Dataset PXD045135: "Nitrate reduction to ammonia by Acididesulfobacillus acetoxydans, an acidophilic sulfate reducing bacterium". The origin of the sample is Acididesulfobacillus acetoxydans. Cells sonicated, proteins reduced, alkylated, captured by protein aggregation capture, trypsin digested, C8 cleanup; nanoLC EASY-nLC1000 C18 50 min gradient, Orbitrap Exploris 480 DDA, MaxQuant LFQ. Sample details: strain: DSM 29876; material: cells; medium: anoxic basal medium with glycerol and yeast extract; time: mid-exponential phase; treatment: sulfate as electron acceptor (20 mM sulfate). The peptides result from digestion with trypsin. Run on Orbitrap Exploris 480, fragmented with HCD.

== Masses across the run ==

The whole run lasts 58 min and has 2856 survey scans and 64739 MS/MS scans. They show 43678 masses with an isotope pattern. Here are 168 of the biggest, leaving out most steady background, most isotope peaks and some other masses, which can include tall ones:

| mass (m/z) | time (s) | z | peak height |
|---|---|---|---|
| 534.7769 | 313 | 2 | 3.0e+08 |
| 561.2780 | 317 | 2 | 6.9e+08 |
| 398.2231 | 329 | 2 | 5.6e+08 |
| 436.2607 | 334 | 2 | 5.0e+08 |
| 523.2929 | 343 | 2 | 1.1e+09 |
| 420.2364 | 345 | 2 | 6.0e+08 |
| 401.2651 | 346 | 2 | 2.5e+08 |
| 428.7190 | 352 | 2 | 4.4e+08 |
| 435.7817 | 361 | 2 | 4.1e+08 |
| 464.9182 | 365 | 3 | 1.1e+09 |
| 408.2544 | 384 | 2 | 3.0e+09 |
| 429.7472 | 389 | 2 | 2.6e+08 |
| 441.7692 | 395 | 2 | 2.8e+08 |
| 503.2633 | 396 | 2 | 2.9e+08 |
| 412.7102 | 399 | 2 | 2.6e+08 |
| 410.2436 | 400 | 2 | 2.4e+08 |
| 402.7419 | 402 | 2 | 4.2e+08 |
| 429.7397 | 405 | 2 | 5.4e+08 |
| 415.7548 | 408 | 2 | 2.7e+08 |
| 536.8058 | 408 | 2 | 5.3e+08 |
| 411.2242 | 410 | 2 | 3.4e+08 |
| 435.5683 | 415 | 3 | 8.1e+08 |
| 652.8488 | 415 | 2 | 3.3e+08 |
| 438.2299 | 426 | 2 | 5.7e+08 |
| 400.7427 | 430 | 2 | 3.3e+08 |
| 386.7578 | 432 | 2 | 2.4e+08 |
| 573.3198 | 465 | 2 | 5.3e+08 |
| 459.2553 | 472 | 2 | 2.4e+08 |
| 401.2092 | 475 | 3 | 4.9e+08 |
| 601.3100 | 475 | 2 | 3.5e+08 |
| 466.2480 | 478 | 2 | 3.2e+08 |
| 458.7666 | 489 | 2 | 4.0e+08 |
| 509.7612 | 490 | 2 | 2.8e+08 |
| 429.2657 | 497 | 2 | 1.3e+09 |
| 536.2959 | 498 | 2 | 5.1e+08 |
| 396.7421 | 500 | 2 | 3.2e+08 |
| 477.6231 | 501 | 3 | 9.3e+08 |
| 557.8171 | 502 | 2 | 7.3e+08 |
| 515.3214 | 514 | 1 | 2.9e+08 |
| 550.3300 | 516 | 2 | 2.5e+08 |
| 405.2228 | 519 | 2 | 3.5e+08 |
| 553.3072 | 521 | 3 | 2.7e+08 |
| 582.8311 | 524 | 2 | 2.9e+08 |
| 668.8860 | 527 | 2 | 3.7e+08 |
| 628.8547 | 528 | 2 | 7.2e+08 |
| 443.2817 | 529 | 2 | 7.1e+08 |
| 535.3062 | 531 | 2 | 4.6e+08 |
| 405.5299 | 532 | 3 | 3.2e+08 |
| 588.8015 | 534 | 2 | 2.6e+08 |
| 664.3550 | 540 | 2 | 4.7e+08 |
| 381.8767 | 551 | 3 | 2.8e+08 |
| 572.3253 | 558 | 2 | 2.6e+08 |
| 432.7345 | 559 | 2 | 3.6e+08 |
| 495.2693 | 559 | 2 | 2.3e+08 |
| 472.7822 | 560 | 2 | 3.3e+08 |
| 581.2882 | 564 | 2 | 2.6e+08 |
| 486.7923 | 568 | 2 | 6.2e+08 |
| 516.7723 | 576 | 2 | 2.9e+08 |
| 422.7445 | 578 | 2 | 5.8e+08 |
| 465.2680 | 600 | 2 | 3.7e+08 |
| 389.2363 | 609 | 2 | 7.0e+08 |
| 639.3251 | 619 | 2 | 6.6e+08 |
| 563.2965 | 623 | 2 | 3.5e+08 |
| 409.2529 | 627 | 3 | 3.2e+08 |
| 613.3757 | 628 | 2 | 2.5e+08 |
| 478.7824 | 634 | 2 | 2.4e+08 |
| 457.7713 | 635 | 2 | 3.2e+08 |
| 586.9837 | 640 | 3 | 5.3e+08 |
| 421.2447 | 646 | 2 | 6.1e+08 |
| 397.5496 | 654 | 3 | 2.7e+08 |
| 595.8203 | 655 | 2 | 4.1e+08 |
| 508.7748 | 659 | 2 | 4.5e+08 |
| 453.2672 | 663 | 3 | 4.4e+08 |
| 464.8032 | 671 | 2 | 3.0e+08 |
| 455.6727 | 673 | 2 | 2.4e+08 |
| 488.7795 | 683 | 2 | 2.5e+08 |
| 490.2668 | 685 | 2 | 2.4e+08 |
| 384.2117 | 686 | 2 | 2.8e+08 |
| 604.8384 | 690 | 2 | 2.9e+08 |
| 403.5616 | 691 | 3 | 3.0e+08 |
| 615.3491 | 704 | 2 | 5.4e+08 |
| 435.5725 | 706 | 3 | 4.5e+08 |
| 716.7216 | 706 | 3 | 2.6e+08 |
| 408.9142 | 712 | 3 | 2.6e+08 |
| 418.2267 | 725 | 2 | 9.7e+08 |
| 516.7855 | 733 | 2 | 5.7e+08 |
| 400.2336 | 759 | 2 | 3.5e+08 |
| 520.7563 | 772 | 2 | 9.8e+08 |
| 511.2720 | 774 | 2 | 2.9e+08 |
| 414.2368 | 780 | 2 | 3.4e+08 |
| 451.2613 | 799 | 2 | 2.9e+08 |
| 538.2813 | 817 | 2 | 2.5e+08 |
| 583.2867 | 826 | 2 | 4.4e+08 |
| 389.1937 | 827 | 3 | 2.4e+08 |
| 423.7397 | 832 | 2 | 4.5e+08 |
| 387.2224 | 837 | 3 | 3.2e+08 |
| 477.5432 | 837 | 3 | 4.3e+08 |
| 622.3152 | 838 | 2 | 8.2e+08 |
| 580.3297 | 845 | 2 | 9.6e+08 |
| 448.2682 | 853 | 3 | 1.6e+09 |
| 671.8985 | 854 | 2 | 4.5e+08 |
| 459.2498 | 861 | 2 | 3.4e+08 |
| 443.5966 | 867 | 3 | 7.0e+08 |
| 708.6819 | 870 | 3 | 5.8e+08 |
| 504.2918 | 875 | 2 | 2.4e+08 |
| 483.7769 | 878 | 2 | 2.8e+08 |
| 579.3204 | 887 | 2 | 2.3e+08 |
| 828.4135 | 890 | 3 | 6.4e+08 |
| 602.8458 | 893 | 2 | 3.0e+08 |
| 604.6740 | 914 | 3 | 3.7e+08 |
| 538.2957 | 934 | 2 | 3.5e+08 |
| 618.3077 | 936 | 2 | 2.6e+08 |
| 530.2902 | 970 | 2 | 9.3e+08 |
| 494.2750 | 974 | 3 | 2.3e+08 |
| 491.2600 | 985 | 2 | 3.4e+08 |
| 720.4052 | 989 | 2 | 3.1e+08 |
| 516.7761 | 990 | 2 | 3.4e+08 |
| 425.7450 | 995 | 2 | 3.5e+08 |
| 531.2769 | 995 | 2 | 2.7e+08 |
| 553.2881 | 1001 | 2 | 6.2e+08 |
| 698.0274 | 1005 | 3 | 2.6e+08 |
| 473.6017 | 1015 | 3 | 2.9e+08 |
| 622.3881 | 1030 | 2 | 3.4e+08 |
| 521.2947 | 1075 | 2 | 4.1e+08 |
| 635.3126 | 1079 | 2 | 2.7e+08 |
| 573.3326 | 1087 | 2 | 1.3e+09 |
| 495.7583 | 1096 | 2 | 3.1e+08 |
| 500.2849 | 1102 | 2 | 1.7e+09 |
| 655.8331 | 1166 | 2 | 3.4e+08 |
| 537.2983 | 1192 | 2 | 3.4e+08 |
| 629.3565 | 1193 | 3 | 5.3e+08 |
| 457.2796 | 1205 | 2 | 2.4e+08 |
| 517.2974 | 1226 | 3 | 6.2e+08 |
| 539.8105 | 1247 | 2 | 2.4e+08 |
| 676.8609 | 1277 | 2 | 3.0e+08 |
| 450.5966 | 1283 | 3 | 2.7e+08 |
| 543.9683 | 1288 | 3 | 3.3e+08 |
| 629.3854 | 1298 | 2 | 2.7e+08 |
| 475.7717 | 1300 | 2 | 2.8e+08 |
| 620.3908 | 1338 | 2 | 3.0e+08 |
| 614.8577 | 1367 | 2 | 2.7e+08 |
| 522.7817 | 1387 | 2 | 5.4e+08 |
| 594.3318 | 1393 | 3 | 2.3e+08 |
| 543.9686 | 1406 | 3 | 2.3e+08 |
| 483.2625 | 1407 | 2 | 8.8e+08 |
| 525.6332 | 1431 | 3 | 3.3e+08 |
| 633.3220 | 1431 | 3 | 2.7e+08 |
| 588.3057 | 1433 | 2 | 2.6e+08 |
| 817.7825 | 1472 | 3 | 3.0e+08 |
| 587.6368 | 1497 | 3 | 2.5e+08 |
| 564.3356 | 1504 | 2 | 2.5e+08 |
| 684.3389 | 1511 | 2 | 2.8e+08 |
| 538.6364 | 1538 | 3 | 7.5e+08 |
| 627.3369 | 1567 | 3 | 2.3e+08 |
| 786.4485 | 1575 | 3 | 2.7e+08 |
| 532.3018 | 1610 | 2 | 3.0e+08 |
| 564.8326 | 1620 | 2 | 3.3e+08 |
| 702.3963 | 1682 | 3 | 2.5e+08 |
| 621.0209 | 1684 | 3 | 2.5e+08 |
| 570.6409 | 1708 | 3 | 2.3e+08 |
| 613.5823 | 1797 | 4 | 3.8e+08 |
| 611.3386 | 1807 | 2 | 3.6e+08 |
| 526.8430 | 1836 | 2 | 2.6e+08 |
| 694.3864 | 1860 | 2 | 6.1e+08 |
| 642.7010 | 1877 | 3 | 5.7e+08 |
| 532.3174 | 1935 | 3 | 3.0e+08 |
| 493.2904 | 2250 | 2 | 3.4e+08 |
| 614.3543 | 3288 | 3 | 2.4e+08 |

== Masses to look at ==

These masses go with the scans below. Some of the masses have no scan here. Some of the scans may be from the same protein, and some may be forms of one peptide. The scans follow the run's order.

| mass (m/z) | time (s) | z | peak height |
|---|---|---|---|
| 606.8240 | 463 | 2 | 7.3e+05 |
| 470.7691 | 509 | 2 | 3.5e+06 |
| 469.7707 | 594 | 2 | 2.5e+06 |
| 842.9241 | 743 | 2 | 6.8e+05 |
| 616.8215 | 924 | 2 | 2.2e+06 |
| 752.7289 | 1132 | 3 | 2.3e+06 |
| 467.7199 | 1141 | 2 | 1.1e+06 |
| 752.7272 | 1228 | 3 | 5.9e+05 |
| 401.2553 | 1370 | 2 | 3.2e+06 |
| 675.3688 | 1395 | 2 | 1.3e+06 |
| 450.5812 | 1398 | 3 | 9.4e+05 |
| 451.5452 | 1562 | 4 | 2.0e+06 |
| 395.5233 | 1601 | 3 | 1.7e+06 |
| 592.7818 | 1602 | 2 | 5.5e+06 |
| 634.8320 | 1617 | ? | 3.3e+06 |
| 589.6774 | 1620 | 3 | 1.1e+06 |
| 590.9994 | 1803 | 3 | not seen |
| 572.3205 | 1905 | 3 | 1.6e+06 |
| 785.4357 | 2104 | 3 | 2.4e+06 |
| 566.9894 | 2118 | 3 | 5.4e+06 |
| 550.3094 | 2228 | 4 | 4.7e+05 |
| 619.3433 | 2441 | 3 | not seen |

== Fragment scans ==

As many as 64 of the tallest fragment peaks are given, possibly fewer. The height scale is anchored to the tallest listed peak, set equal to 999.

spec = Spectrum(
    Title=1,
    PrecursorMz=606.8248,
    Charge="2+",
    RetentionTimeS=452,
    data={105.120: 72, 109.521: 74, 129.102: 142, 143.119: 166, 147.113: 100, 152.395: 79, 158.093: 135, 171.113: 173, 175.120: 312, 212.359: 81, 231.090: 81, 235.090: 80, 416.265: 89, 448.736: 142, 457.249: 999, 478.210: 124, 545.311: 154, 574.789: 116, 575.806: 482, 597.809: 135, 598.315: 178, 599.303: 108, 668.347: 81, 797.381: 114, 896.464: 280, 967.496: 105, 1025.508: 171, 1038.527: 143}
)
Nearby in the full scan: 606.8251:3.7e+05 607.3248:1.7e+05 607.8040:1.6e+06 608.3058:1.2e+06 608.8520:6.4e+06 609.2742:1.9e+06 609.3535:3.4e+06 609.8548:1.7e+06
Peptide matches:
- AVEPRDEVAAR (near certain)
What each peak is: 175.120 y1, 416.265 y4, 545.311 y5, 457.249 y8^2+, 171.113 b2, 668.347 b6, 797.381 b7, 896.464 b8, 448.736 b8^2+, 967.496 b9, 1038.527 b10, 158.093 y1-NH3, 1025.508 y9-NH3, 143.119 a2, 597.809 parent-H2O^2+, 598.315 parent-NH3^2+

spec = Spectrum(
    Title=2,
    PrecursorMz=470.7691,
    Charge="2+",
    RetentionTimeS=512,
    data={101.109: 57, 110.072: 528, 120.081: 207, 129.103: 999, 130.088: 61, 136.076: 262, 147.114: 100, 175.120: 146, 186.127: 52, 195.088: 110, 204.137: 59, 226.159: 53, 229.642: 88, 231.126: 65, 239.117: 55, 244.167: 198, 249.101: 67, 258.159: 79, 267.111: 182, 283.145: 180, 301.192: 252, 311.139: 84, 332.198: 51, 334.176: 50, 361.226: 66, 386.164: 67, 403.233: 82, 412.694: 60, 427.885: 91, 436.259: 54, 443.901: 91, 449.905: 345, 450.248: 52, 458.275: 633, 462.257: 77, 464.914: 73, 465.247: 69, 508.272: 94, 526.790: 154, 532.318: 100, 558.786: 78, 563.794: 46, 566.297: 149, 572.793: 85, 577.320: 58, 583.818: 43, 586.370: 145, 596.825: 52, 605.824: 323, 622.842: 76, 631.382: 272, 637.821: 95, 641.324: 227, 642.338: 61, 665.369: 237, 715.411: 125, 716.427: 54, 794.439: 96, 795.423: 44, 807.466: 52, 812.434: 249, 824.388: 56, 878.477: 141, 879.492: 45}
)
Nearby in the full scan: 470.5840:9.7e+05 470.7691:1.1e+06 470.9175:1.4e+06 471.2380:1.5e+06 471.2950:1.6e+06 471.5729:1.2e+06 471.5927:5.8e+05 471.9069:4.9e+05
Peptide matches:
- KFVYAQGK (near certain)
What each peak is: 147.114 y1, 204.137 y2, 332.198 y3, 403.233 y4, 566.297 y5, 665.369 y6, 812.434 y7, 794.439 b7, 129.103 y1-H2O, 130.088 y1-NH3, 186.127 y2-H2O, 795.423 y7-NH3, 258.159 b2-H2O, 101.109 a1, 462.257 parent-NH3^2+, 120.081 immonium F, 136.076 immonium Y
Likely co-fragmented peptide: KHEHYEKPSVR (3+, m/z 470.58): 175.120 y1, 458.275 y4, 586.370 y5, 715.411 y6, 878.477 y7

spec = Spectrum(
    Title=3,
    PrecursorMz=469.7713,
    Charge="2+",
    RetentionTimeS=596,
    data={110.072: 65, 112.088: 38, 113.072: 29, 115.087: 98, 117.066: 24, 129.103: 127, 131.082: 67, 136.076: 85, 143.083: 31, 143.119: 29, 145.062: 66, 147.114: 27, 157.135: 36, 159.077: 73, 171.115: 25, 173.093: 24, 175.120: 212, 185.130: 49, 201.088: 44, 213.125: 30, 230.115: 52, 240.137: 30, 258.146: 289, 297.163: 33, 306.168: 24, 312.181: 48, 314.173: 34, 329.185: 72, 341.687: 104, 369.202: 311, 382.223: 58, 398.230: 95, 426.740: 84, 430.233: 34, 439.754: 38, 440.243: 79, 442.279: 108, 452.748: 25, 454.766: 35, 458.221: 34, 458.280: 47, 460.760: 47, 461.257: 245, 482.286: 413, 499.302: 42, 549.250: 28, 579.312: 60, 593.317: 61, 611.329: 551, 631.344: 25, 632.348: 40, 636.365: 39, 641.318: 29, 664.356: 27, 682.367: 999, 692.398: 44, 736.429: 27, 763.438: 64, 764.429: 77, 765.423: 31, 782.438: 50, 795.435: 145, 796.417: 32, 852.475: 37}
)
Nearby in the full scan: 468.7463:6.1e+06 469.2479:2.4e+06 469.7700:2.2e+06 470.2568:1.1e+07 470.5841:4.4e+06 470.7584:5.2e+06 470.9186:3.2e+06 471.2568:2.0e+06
Peptide matches:
- SAAIRHQR (very likely)
What each peak is: 175.120 y1, 440.243 y3, 159.077 b2, 230.115 b3, 499.302 b5, 636.365 b6, 764.429 b7, 579.312 y4-NH3, 692.398 y5-NH3, 763.438 y6-NH3, 382.223 y6-NH3^2+, 131.082 a2, 736.429 a7, 460.760 parent-H2O^2+, 461.257 parent-NH3^2+, 110.072 immonium H, 112.088 immonium R-NH3

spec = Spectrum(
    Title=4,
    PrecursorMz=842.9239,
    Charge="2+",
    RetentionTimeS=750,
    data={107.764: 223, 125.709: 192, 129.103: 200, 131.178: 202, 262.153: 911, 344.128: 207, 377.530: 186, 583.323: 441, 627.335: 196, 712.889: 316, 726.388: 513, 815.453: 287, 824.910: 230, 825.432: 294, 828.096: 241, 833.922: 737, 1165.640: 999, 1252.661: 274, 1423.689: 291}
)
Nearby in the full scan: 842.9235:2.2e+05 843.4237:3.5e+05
Peptide matches:
- EMTASPDKVHIVDSR (very likely)
What each peak is: 262.153 y2, 726.388 y6, 1165.640 y10, 583.323 y10^2+, 1252.661 y11, 712.889 y13^2+, 1423.689 b13, 344.128 b3-H2O, 833.922 parent-H2O^2+

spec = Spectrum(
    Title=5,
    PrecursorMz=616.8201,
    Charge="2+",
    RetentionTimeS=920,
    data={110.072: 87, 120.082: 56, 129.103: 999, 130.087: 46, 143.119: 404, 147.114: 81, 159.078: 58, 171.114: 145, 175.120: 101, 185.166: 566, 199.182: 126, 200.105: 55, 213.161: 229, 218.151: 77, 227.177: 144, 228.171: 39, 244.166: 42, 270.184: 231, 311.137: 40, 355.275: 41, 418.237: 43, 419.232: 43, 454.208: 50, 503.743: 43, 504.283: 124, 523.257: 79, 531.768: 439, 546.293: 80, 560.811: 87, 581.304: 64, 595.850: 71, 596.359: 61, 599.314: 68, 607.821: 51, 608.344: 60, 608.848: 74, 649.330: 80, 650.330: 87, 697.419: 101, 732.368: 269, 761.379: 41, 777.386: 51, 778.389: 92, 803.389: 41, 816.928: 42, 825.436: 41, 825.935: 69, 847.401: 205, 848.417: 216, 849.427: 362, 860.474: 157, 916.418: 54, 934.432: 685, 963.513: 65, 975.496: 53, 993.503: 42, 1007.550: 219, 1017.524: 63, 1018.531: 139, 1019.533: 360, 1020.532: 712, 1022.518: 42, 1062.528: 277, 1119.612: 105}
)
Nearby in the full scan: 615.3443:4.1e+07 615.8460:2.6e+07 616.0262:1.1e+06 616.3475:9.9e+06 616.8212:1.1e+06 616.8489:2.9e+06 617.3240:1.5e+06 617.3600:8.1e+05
Peptide matches:
- AVKSDWELER (near certain)
What each peak is: 175.120 y1, 546.293 y4, 732.368 y5, 847.401 y6, 934.432 y7, 1062.528 y8, 531.768 y8^2+, 581.304 y9^2+, 171.114 b2, 916.418 y7-H2O, 523.257 y8-NH3^2+, 143.119 a2, 607.821 parent-H2O^2+

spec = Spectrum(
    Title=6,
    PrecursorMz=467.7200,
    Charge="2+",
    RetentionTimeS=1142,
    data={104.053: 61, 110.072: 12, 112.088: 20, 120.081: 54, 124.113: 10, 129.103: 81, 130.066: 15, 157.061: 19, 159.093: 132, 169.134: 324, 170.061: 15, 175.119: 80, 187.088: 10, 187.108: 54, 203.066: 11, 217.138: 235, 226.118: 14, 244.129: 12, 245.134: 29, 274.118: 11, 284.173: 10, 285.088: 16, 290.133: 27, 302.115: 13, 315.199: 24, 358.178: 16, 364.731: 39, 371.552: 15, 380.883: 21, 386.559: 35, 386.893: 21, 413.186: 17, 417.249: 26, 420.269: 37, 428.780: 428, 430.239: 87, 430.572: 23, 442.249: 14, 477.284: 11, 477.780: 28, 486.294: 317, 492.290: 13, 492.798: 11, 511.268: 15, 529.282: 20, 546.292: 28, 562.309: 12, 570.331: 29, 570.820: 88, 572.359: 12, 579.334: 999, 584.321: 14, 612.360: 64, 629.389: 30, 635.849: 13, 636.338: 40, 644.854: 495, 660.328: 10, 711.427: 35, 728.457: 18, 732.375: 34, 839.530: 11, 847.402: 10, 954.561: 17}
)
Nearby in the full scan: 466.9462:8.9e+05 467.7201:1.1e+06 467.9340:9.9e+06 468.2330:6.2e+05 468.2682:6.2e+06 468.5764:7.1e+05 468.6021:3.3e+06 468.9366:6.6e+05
Relative to scan 5, the neutral mass is about 298.20 Da lighter. Shared peaks include that scan's y1, y4, y5 and y6.
Peptide matches:
- SDWELER (very likely)
What each peak is: 175.119 y1, 417.249 y3, 546.292 y4, 732.375 y5, 847.402 y6, 203.066 b2, 358.178 y5-NH3^2+, 112.088 immonium R-NH3, 159.093 immonium W

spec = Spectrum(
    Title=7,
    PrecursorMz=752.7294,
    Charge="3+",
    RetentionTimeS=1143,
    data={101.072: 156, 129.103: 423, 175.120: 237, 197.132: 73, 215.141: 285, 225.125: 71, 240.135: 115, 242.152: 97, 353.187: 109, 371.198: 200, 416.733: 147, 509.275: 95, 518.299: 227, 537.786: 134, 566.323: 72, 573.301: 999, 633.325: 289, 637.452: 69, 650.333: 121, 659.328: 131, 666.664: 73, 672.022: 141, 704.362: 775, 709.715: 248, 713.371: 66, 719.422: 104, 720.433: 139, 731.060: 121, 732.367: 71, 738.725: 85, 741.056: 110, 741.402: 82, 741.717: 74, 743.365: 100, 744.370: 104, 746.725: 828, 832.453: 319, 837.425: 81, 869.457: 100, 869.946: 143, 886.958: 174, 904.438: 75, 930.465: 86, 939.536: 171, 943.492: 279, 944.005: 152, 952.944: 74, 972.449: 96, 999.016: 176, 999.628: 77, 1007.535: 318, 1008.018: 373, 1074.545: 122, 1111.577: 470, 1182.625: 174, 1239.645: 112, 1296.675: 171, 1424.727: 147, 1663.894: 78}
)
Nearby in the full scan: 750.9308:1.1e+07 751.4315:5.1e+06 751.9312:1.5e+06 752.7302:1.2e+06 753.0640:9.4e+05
Peptide matches:
- ELQIVRAEGDAGGQKADETLR (near certain)
What each peak is: 175.120 y1, 518.299 y4, 633.325 y5, 704.362 y6, 832.453 y7, 416.733 y7^2+, 509.275 y9^2+, 1074.545 y10, 537.786 y10^2+, 573.301 y11^2+, 659.328 y13^2+, 837.425 y16^2+, 886.958 y17^2+, 943.492 y18^2+, 1007.535 y19^2+, 672.022 y19^3+, 709.715 y20^3+, 371.198 b3, 939.536 b8, 1111.577 b10, 1182.625 b11, 1239.645 b12, 1296.675 b13, 1424.727 b14, 869.946 b17^2+, 650.333 y13-H2O^2+, 999.016 y19-NH3^2+, 225.125 b2-H2O, 353.187 b3-H2O, 566.323 b5-NH3, 215.141 a2, 746.725 parent-H2O^3+, 242.152 int(LQ), 101.072 immonium Q

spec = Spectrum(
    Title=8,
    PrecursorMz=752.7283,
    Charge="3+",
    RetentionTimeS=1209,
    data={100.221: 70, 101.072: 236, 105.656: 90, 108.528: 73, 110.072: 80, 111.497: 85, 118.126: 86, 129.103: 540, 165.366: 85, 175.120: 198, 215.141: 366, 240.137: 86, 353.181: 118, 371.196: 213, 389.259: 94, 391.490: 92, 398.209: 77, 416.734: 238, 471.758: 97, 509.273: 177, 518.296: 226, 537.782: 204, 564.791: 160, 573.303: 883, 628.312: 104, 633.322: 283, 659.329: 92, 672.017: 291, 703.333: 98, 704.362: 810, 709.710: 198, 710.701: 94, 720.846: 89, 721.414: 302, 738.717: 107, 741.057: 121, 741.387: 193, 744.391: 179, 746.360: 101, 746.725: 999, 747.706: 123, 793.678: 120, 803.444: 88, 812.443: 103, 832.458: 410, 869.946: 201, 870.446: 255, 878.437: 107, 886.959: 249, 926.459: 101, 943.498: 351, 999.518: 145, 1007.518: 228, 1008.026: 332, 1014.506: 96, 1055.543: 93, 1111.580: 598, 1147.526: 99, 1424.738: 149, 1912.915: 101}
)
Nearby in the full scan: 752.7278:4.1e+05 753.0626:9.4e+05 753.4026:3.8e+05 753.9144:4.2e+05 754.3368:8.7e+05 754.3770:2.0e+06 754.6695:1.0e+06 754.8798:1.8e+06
Same precursor as scan 7. Shared peaks include scan 7's y10^2+, y11^2+, y13^2+, y17^2+, y18^2+, y19^2+, y19^3+ and y20^3+.
Peptide matches:
- ELQIVRAEGDAGGQKADETLR (near certain)
What each peak is: 175.120 y1, 389.259 y3, 518.296 y4, 633.322 y5, 704.362 y6, 832.458 y7, 416.734 y7^2+, 509.273 y9^2+, 537.782 y10^2+, 573.303 y11^2+, 659.329 y13^2+, 886.959 y17^2+, 943.498 y18^2+, 1007.518 y19^2+, 672.017 y19^3+, 709.710 y20^3+, 371.196 b3, 1111.580 b10, 1424.738 b14, 869.946 b17^2+, 471.758 y8-H2O^2+, 999.518 y9-H2O, 564.791 y11-NH3^2+, 878.437 y17-NH3^2+, 1055.543 y20-NH3^2+, 353.181 b3-H2O, 215.141 a2, 746.725 parent-H2O^3+, 101.072 immonium Q, 870.446 b17^2+ iso1, 1008.026 y19^2+ iso1

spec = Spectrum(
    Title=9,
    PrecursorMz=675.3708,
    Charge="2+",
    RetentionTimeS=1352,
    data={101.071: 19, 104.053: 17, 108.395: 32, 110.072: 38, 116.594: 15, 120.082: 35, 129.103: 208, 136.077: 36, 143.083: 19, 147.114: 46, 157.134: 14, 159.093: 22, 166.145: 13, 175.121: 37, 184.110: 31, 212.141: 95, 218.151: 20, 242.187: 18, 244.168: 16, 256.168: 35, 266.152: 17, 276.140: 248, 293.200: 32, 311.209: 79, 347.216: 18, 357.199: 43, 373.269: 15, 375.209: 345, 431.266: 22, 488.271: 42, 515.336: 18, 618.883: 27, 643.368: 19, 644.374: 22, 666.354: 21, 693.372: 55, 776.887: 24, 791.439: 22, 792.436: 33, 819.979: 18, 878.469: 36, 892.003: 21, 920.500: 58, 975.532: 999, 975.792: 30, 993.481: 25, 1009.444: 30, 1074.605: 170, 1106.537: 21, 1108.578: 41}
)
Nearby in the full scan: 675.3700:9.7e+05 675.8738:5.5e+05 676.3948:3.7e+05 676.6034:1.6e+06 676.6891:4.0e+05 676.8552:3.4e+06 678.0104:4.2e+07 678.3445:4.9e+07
Peptide matches:
- M(+15.99)KVPSFELQVR (near certain)
What each peak is: 175.121 y1, 515.336 y4, 644.374 y5, 791.439 y6, 878.469 y7, 975.532 y8, 488.271 y8^2+, 1074.605 y9, 276.140 b2, 375.209 b3, 212.141 b2-CH4SO, 311.209 b3-CH4SO, 357.199 b3-H2O, 347.216 a3, 643.368 parent-CH4SO^2+, 666.354 parent-H2O^2+, 101.071 immonium Q, 104.053 immonium M, 120.082 immonium F

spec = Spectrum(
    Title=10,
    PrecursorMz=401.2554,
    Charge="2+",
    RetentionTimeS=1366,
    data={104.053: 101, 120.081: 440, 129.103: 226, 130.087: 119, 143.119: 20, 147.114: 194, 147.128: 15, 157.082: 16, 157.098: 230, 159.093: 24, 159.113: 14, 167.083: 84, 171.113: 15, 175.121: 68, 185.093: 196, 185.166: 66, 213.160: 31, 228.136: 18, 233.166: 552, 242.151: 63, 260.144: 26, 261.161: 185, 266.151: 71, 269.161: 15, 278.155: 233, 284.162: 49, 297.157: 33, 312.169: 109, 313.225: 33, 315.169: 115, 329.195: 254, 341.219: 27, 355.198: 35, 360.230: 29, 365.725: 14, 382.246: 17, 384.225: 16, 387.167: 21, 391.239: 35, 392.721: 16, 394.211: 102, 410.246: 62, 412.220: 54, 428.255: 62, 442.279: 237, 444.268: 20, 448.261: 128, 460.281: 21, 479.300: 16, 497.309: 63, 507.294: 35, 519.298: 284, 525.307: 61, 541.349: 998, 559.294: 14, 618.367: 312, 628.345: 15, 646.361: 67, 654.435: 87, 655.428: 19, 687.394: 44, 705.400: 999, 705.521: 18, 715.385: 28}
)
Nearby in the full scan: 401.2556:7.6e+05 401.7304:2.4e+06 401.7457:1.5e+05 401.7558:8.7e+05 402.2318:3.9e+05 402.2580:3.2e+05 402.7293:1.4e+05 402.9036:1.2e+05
Peptide matches:
- FIVLPGR (near certain)
What each peak is: 175.121 y1, 329.195 y3, 442.279 y4, 541.349 y5, 654.435 y6, 261.161 b2, 360.230 b3, 312.169 y3-NH3, 233.166 a2, 120.081 immonium F

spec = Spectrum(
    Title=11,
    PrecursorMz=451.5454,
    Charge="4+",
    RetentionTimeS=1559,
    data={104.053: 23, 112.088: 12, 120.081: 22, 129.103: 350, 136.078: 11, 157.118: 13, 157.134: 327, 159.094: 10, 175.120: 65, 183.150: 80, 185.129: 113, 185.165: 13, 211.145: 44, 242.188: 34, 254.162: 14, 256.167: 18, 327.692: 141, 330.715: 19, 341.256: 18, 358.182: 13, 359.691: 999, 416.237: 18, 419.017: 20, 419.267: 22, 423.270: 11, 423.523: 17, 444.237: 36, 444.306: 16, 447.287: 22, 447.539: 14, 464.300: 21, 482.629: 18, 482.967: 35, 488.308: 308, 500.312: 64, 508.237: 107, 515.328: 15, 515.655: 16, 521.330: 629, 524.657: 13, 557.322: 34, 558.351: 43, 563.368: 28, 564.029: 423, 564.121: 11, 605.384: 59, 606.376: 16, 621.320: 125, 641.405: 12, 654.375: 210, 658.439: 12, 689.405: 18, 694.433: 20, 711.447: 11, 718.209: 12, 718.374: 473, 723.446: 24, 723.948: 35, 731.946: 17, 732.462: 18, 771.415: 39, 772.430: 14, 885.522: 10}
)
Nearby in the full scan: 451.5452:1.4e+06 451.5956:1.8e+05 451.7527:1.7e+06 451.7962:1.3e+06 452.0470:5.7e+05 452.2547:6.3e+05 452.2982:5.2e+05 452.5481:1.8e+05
Peptide matches:
- LKVPRPLPPFTILRR (near certain)
What each peak is: 175.120 y1, 444.306 y3, 658.439 y5, 500.312 y8^2+, 605.384 y10^2+, 488.308 y12^3+, 521.330 y13^3+, 564.029 y14^3+, 423.270 y14^4+, 242.188 b2, 341.256 b3, 723.446 y12-NH3^2+, 211.145 b4-NH3^2+, 447.287 parent-NH3^4+, 464.300 int(PRPL), 112.088 immonium R-NH3, 120.081 immonium F, 423.523 y14^4+ iso1, 447.539 parent-NH3^4+ iso1, 723.948 y12-NH3^2+ iso1

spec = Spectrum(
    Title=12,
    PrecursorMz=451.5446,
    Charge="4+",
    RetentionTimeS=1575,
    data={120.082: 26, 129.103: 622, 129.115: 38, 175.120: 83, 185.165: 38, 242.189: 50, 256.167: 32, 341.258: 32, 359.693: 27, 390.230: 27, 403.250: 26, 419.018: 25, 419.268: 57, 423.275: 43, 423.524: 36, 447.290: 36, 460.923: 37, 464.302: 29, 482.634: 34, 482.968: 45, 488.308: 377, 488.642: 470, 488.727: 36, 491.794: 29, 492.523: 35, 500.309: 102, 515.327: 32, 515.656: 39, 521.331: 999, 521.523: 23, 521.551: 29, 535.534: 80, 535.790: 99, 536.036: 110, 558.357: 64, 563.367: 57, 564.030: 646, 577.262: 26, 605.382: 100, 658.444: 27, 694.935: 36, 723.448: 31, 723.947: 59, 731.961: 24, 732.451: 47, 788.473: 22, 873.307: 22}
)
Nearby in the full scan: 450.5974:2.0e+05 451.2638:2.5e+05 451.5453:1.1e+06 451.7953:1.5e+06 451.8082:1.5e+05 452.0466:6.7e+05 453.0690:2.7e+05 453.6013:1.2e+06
Same precursor as scan 11 and at about the same time. The peaks in common include scan 11's y1, y5, y8^2+, y10^2+, y12^3+, y13^3+, y14^3+ and y14^4+.
Peptide matches:
- LKVPRPLPPFTILRR (near certain)
What each peak is: 175.120 y1, 658.444 y5, 500.309 y8^2+, 605.382 y10^2+, 731.961 y12^2+, 488.308 y12^3+, 521.331 y13^3+, 564.030 y14^3+, 423.275 y14^4+, 242.189 b2, 341.258 b3, 788.473 y6-NH3, 491.794 y8-NH3^2+, 723.448 y12-NH3^2+, 447.290 parent-NH3^4+, 464.302 int(PRPL), 120.082 immonium F, 129.115 immonium R, 423.524 y14^4+ iso1, 488.642 y12^3+ iso1

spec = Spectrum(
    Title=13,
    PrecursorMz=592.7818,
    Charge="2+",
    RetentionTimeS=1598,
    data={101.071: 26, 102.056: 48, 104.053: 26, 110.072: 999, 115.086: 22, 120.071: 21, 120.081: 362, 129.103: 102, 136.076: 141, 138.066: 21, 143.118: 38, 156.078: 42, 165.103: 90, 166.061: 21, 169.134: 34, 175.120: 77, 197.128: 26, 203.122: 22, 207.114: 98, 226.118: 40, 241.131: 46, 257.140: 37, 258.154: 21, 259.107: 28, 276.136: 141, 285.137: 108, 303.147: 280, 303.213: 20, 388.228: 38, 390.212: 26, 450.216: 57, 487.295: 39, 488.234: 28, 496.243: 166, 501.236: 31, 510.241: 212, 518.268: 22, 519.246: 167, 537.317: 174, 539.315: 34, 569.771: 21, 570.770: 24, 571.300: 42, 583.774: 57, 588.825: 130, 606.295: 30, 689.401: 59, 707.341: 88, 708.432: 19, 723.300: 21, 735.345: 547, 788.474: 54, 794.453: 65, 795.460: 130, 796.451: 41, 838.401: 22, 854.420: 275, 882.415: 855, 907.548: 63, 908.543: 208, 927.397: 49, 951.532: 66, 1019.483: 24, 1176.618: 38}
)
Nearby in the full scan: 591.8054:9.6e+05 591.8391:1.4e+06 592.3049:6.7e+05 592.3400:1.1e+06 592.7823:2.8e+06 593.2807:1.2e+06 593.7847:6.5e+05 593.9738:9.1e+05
Peptide matches:
- TRGFGSEFHF (near certain)
What each peak is: 303.147 y2, 450.216 y3, 723.300 y6, 927.397 y8, 258.154 b2, 606.295 b6, 735.345 b7, 882.415 b8, 1019.483 b9, 510.241 b9^2+, 285.137 y2-H2O, 241.131 b2-NH3, 501.236 b9-H2O^2+, 854.420 a8, 583.774 parent-H2O^2+, 102.056 immonium E, 110.072 immonium H, 120.081 immonium F

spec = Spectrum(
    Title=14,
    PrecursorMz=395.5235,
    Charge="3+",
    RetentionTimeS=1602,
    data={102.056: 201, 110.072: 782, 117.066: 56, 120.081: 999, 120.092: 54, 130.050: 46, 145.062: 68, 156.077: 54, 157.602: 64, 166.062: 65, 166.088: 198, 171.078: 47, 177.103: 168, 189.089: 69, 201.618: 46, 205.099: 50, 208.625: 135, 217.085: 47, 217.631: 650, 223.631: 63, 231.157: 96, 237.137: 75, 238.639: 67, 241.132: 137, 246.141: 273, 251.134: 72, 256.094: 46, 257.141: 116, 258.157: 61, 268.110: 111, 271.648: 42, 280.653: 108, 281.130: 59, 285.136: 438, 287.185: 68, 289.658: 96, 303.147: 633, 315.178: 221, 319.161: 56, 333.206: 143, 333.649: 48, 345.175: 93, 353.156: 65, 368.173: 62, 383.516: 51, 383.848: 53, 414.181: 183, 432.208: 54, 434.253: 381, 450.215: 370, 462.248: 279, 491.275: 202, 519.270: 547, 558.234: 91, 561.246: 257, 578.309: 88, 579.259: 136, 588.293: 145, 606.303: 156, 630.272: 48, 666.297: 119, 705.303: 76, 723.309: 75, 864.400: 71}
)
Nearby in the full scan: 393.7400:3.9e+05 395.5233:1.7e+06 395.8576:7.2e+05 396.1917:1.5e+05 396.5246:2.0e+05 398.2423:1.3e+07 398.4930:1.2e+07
The same neutral mass as scan 13, in a different charge state and at about the same time. Shared peaks include that scan's b2, b6, y2, y3 and y6.
Peptide matches:
- TRGFGSEFHF (near certain)
What each peak is: 166.088 y1, 303.147 y2, 450.215 y3, 579.259 y4, 666.297 y5, 333.649 y5^2+, 723.309 y6, 258.157 b2, 315.178 b3, 462.248 b4, 519.270 b5, 606.303 b6, 368.173 b7^2+, 285.136 y2-H2O, 432.208 y3-H2O, 561.246 y4-H2O, 281.130 y4-H2O^2+, 705.303 y6-H2O, 353.156 y6-H2O^2+, 241.132 b2-NH3, 251.134 b5-H2O^2+, 588.293 b6-H2O, 864.400 b8-H2O, 287.185 a3, 434.253 a4, 491.275 a5, 578.309 a6, 117.066 int(GS-CO), 145.062 int(GS), 177.103 int(GF-CO), 189.089 int(SE-CO), 205.099 int(GF), 217.085 int(SE), 414.181 int(EFH), 102.056 immonium E, 110.072 immonium H, 120.081 immonium F

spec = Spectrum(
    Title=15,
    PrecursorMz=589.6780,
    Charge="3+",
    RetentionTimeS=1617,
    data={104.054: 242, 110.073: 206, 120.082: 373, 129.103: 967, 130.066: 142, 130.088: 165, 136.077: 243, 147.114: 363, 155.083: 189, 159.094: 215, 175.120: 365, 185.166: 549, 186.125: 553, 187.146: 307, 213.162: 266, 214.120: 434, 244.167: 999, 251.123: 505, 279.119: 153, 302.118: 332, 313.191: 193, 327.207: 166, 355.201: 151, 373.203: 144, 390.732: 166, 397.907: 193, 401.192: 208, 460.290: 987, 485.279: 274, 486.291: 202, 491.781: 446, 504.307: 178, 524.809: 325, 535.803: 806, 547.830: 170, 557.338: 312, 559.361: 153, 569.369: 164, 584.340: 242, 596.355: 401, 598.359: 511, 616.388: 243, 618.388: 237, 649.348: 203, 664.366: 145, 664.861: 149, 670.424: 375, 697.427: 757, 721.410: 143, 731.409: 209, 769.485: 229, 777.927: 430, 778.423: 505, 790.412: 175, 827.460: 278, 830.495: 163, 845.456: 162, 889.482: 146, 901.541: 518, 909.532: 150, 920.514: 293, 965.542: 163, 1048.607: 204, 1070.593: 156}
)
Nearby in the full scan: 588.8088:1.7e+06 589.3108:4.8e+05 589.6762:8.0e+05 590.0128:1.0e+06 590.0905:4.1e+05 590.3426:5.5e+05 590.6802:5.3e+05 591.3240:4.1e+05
Peptide matches:
- GAKDILVPGM(+15.99)VIAIEPK (near certain)
What each peak is: 147.114 y1, 244.167 y2, 373.203 y3, 486.291 y4, 557.338 y5, 670.424 y6, 769.485 y7, 1070.593 y10, 535.803 y10^2+, 485.279 b5, 598.359 b6, 697.427 b7, 129.103 y1-H2O, 130.088 y1-NH3, 355.201 y3-H2O, 120.082 b3-H2O^2+, 302.118 int(PGM(+15.99)), 104.054 immonium M
Likely co-fragmented peptide: NVVLDKKFGSPLITNDGVTIAR (4+, m/z 590.09): 175.120 y1, 214.120 b2, 313.191 b3, 460.290 y4, 559.361 y5, 731.409 y7, 845.456 y8

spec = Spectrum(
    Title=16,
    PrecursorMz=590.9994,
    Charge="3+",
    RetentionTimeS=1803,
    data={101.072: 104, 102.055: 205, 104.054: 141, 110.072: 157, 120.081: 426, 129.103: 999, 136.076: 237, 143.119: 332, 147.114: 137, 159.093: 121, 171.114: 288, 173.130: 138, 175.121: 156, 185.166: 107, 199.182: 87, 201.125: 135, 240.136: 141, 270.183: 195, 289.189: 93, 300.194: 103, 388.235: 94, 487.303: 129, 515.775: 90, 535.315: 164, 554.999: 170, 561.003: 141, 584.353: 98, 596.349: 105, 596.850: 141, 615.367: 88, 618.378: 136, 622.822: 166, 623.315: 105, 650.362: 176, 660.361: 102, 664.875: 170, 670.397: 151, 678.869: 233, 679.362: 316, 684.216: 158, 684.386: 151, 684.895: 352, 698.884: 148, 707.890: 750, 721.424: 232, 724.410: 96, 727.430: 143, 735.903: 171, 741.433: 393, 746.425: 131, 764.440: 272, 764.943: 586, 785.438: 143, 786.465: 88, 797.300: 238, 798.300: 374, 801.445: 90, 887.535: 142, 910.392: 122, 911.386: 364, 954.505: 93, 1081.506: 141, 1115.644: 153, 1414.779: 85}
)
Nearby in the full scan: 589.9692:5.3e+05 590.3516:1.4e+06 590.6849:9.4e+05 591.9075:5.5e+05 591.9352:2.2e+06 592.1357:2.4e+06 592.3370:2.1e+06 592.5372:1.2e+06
Peptide matches:
- SLVILVDSSADIPRER selected as M+1 (very likely)
What each peak is: 175.121 y1, 670.397 y5, 785.438 y6, 515.775 y9^2+, 622.822 y11^2+, 679.362 y12^2+, 735.903 y13^2+, 201.125 b2, 300.194 b3, 173.130 a2, 102.055 immonium E

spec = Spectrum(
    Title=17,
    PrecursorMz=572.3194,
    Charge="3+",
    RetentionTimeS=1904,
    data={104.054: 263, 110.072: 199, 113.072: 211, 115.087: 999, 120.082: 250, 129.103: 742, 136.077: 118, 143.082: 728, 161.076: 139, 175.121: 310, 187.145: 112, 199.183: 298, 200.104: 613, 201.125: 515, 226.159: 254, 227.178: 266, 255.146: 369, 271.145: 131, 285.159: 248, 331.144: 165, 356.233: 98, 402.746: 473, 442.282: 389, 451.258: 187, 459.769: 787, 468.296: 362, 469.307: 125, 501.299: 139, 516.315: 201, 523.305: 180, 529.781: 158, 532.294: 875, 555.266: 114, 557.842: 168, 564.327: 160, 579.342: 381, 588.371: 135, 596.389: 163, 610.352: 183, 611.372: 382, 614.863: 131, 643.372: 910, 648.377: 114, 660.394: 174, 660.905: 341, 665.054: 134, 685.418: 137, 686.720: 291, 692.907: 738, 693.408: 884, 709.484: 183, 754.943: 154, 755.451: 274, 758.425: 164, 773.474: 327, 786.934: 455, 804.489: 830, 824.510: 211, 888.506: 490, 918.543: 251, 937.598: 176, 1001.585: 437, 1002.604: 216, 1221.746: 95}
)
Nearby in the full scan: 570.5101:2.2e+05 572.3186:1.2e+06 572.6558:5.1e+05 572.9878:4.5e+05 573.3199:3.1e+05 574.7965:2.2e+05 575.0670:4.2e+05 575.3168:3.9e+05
Peptide matches:
- AAGMVGNLLDLKPLM(+15.99)R (near certain)
What each peak is: 175.121 y1, 532.294 y4, 660.394 y5, 773.474 y6, 888.506 y7, 1001.585 y8, 501.299 y8^2+, 557.842 y9^2+, 614.863 y10^2+, 643.372 y11^2+, 692.907 y12^2+, 758.425 y13^2+, 786.934 y14^2+, 143.082 b2, 200.104 b3, 331.144 b4, 468.296 y4-CH4SO, 596.389 y5-CH4SO, 1221.746 y11-CH4SO, 611.372 y11-CH4SO^2+, 660.905 y12-CH4SO^2+, 754.943 y14-CH4SO^2+, 115.087 a2, 285.159 int(GNL), 104.054 immonium M, 693.408 y12^2+ iso1, 755.451 y14-CH4SO^2+ iso1

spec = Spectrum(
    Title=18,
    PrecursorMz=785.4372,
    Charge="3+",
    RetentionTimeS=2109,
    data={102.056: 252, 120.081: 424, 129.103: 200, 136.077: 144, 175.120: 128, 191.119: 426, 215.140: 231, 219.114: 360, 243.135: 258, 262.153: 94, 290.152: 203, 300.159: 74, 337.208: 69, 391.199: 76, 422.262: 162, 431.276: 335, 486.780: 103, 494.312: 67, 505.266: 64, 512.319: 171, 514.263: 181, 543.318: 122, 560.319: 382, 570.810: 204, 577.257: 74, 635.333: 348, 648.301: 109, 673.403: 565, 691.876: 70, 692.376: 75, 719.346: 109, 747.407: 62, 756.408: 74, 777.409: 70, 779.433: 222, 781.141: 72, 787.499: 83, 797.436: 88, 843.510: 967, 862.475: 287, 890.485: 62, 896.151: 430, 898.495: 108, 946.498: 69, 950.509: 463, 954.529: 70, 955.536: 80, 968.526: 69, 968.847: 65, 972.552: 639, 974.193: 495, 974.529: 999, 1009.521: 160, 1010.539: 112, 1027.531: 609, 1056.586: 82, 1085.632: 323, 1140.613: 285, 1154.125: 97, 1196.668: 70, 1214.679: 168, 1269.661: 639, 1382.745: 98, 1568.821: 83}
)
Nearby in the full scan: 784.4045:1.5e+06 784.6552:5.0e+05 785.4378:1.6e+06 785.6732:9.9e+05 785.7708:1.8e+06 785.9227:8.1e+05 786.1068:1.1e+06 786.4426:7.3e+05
Peptide matches:
- EILRPGMTELELEGLLEGKAR (near certain)
What each peak is: 175.120 y1, 431.276 y4, 560.319 y5, 673.403 y6, 337.208 y6^2+, 843.510 y8, 422.262 y8^2+, 972.552 y9, 486.780 y9^2+, 1085.632 y10, 543.318 y10^2+, 1214.679 y11, 779.433 y14^2+, 1056.586 y19^2+, 243.135 b2, 512.319 b4, 797.436 b7, 898.495 b8, 1027.531 b9, 514.263 b9^2+, 1140.613 b10, 570.810 b10^2+, 1269.661 b11, 635.333 b11^2+, 1382.745 b12, 691.876 b12^2+, 1568.821 b14, 955.536 y9-NH3, 1196.668 y11-H2O, 494.312 b4-H2O, 1009.521 b9-H2O, 505.266 b9-H2O^2+, 102.056 a1, 215.140 a2, 300.159 int(LEG), 692.376 b12^2+ iso1
Likely co-fragmented peptide: AFAYTGSTARPVLATIRPNTFAIAAADESR (4+, m/z 785.42): 219.114 b2, 262.153 y2, 290.152 b3, 391.199 y3, 577.257 y5, 648.301 y6

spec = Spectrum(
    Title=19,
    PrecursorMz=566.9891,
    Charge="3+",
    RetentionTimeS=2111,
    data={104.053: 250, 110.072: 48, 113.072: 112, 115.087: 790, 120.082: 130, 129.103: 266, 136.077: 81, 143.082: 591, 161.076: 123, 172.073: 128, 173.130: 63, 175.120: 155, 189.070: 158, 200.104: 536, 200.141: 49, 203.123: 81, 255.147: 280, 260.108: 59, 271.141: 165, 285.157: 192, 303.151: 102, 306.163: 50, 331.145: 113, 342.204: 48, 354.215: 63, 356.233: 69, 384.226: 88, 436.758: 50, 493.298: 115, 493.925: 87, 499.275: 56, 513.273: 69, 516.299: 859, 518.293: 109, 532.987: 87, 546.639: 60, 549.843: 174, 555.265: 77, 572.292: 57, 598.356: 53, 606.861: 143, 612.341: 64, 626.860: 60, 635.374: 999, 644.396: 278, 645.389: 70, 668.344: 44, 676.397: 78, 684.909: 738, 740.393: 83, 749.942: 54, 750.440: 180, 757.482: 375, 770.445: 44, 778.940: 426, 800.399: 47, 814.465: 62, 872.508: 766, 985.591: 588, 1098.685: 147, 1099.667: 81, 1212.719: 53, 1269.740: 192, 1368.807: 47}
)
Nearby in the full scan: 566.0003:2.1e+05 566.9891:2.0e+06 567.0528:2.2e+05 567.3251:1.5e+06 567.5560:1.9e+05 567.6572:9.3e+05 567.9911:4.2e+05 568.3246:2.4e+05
Compared with scan 17, this peptide measures about 15.99 Da lighter. Shared peaks include scan 17's b2, b3, b4 and y1. Shifted by that mass: scan 17's y4 to 516.299, y5 to 644.396, y6 to 757.482, y7 to 872.508, y8 to 985.591.
Peptide matches:
- AAGMVGNLLDLKPLMR (near certain)
What each peak is: 175.120 y1, 306.163 y2, 516.299 y4, 644.396 y5, 757.482 y6, 872.508 y7, 436.758 y7^2+, 985.591 y8, 493.298 y8^2+, 1098.685 y9, 549.843 y9^2+, 1212.719 y10, 606.861 y10^2+, 1269.740 y11, 635.374 y11^2+, 1368.807 y12, 684.909 y12^2+, 778.940 y14^2+, 814.465 y15^2+, 143.082 b2, 200.104 b3, 331.145 b4, 499.275 y4-NH3, 598.356 y10-NH3^2+, 626.860 y11-NH3^2+, 676.397 y12-NH3^2+, 115.087 a2, 303.151 a4, 161.076 int(GM-CO), 172.073 int(GN), 189.070 int(GM), 260.108 int(AGM), 271.141 int(VGN), 285.157 int(GNL), 342.204 int(LLD), 384.226 int(VGNL), 104.053 immonium M

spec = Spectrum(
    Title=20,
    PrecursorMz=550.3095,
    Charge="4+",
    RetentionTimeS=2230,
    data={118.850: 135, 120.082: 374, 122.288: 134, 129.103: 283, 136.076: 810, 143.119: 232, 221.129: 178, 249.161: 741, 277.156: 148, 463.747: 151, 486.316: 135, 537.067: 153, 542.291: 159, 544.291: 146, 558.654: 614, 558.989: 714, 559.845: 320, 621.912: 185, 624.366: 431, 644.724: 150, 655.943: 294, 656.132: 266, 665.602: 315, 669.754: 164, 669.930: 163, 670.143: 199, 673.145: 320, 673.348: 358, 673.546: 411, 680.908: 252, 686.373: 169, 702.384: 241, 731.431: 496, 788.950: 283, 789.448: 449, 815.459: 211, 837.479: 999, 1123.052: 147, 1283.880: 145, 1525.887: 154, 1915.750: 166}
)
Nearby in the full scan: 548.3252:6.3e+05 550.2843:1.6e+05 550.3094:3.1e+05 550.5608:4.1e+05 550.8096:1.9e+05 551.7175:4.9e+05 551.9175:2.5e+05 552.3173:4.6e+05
Peptide matches:
- YIFTPDTLEFLVKGGRVSR (very likely)
What each peak is: 486.316 y9^2+, 559.845 y10^2+, 624.366 y11^2+, 680.908 y12^2+, 731.431 y13^2+, 788.950 y14^2+, 837.479 y15^2+, 558.654 y15^3+, 277.156 b2, 249.161 a2, 120.082 immonium F, 136.076 immonium Y, 558.989 y15^3+ iso1, 789.448 y14^2+ iso1

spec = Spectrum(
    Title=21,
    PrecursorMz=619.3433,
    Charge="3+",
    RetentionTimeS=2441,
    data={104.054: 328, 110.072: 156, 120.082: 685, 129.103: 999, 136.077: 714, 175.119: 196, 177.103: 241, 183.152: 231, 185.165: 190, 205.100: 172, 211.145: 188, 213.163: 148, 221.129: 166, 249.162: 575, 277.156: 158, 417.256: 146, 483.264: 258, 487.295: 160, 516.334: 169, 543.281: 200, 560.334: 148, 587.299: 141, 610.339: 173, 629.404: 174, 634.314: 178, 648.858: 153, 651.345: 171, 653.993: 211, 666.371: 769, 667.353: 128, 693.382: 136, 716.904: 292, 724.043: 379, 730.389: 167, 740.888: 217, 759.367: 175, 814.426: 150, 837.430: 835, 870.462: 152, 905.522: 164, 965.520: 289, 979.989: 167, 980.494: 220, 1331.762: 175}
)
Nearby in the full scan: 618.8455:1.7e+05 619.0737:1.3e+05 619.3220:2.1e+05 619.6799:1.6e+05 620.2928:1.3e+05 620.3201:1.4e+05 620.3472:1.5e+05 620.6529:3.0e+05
Relative to scan 20, this peptide measures about 342.20 Da lighter. Shared peaks include that scan's b2. Moved by the same mass, divided by the ion's charge: scan 20's y13^2+ to 560.334 (y10^2+ here), y15^2+ to 666.371 (y12^2+ here).
Peptide matches:
- YIFTPDTLEFLVKGGR (near certain)
What each peak is: 175.119 y1, 417.256 y4, 516.334 y5, 629.404 y6, 905.522 y8, 560.334 y10^2+, 666.371 y12^2+, 716.904 y13^2+, 277.156 b2, 249.162 a2, 120.082 immonium F, 136.077 immonium Y

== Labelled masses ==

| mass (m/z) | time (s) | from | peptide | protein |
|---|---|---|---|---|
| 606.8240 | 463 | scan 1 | AVEPRDEVAAR | Conserved domain protein (A0A8S0XAX0) |
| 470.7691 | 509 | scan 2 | KFVYAQGK | Conserved domain protein (A0A8S0XAX0) |
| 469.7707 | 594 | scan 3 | SAAIRHQR | Creatinase/Aminopeptidase P/Spt16, N-terminal (A0A8S0XV61) |
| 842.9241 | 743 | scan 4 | EMTASPDKVHIVDSR | DegV domain-containing protein CPE0026 (A0A8S0XC30) |
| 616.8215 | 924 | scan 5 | AVKSDWELER | Creatinase/Aminopeptidase P/Spt16, N-terminal (A0A8S0XV61) |
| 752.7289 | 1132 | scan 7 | ELQIVRAEGDAGGQKADETLR | Creatinase/Aminopeptidase P/Spt16, N-terminal (A0A8S0XV61) |
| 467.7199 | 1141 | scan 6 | SDWELER | Creatinase/Aminopeptidase P/Spt16, N-terminal (A0A8S0XV61) |
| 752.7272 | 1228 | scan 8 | ELQIVRAEGDAGGQKADETLR | Creatinase/Aminopeptidase P/Spt16, N-terminal (A0A8S0XV61) |
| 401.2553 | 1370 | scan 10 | FIVLPGR | Conserved domain protein (A0A8S0XAX0) |
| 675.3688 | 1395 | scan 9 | M(+15.99)KVPSFELQVR | Creatinase/Aminopeptidase P/Spt16, N-terminal (A0A8S0XV61) |
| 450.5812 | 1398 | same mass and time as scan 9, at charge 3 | M(+15.99)KVPSFELQVR | Creatinase/Aminopeptidase P/Spt16, N-terminal (A0A8S0XV61) |
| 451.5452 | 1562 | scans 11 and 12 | LKVPRPLPPFTILRR | Collagenase-like protease (A0A8S0W870) |
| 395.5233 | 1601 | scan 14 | TRGFGSEFHF | Creatinase/Aminopeptidase P/Spt16, N-terminal (A0A8S0XV61) |
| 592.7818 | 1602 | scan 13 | TRGFGSEFHF | Creatinase/Aminopeptidase P/Spt16, N-terminal (A0A8S0XV61) |
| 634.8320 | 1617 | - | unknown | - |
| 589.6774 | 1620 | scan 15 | GAKDILVPGM(+15.99)VIAIEPK | Creatinase/Aminopeptidase P/Spt16, N-terminal (A0A8S0XV61) |
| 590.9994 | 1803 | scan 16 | SLVILVDSSADIPRER selected as M+1 | DegV domain-containing protein CPE0026 (A0A8S0XC30) |
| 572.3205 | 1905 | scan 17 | AAGMVGNLLDLKPLM(+15.99)R | DegV domain-containing protein CPE0026 (A0A8S0XC30) |
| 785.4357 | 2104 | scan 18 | EILRPGMTELELEGLLEGKAR | Creatinase/Aminopeptidase P/Spt16, N-terminal (A0A8S0XV61) |
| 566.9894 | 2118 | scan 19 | AAGMVGNLLDLKPLMR | DegV domain-containing protein CPE0026 (A0A8S0XC30) |
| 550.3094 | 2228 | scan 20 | YIFTPDTLEFLVKGGRVSR | DegV domain-containing protein CPE0026 (A0A8S0XC30) |
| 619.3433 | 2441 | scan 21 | YIFTPDTLEFLVKGGR | DegV domain-containing protein CPE0026 (A0A8S0XC30) |

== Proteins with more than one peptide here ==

- Scans 1, 2 and 10: 3 peptides of Conserved domain protein (DEACI_1079, A0A8S0XAX0). These scans cover residues 29-36, 53-59 and 221-231 of its 354 residues.
- Scans 3, 5, 6, 7, 8, 9, 13, 14, 15 and 18: 8 peptides of Creatinase/Aminopeptidase P/Spt16, N-terminal (DEACI_0686, A0A8S0XV61). These scans cover residues 1-11, 126-143, 160-180, 190-199, 343-359 and 391-411 of its 411 residues.
- Scans 4, 16, 17, 19, 20 and 21: 5 peptides of DegV domain-containing protein CPE0026 (DEACI_2597, A0A8S0XC30). These scans cover residues 2-17, 104-118 and 157-191 of its 285 residues.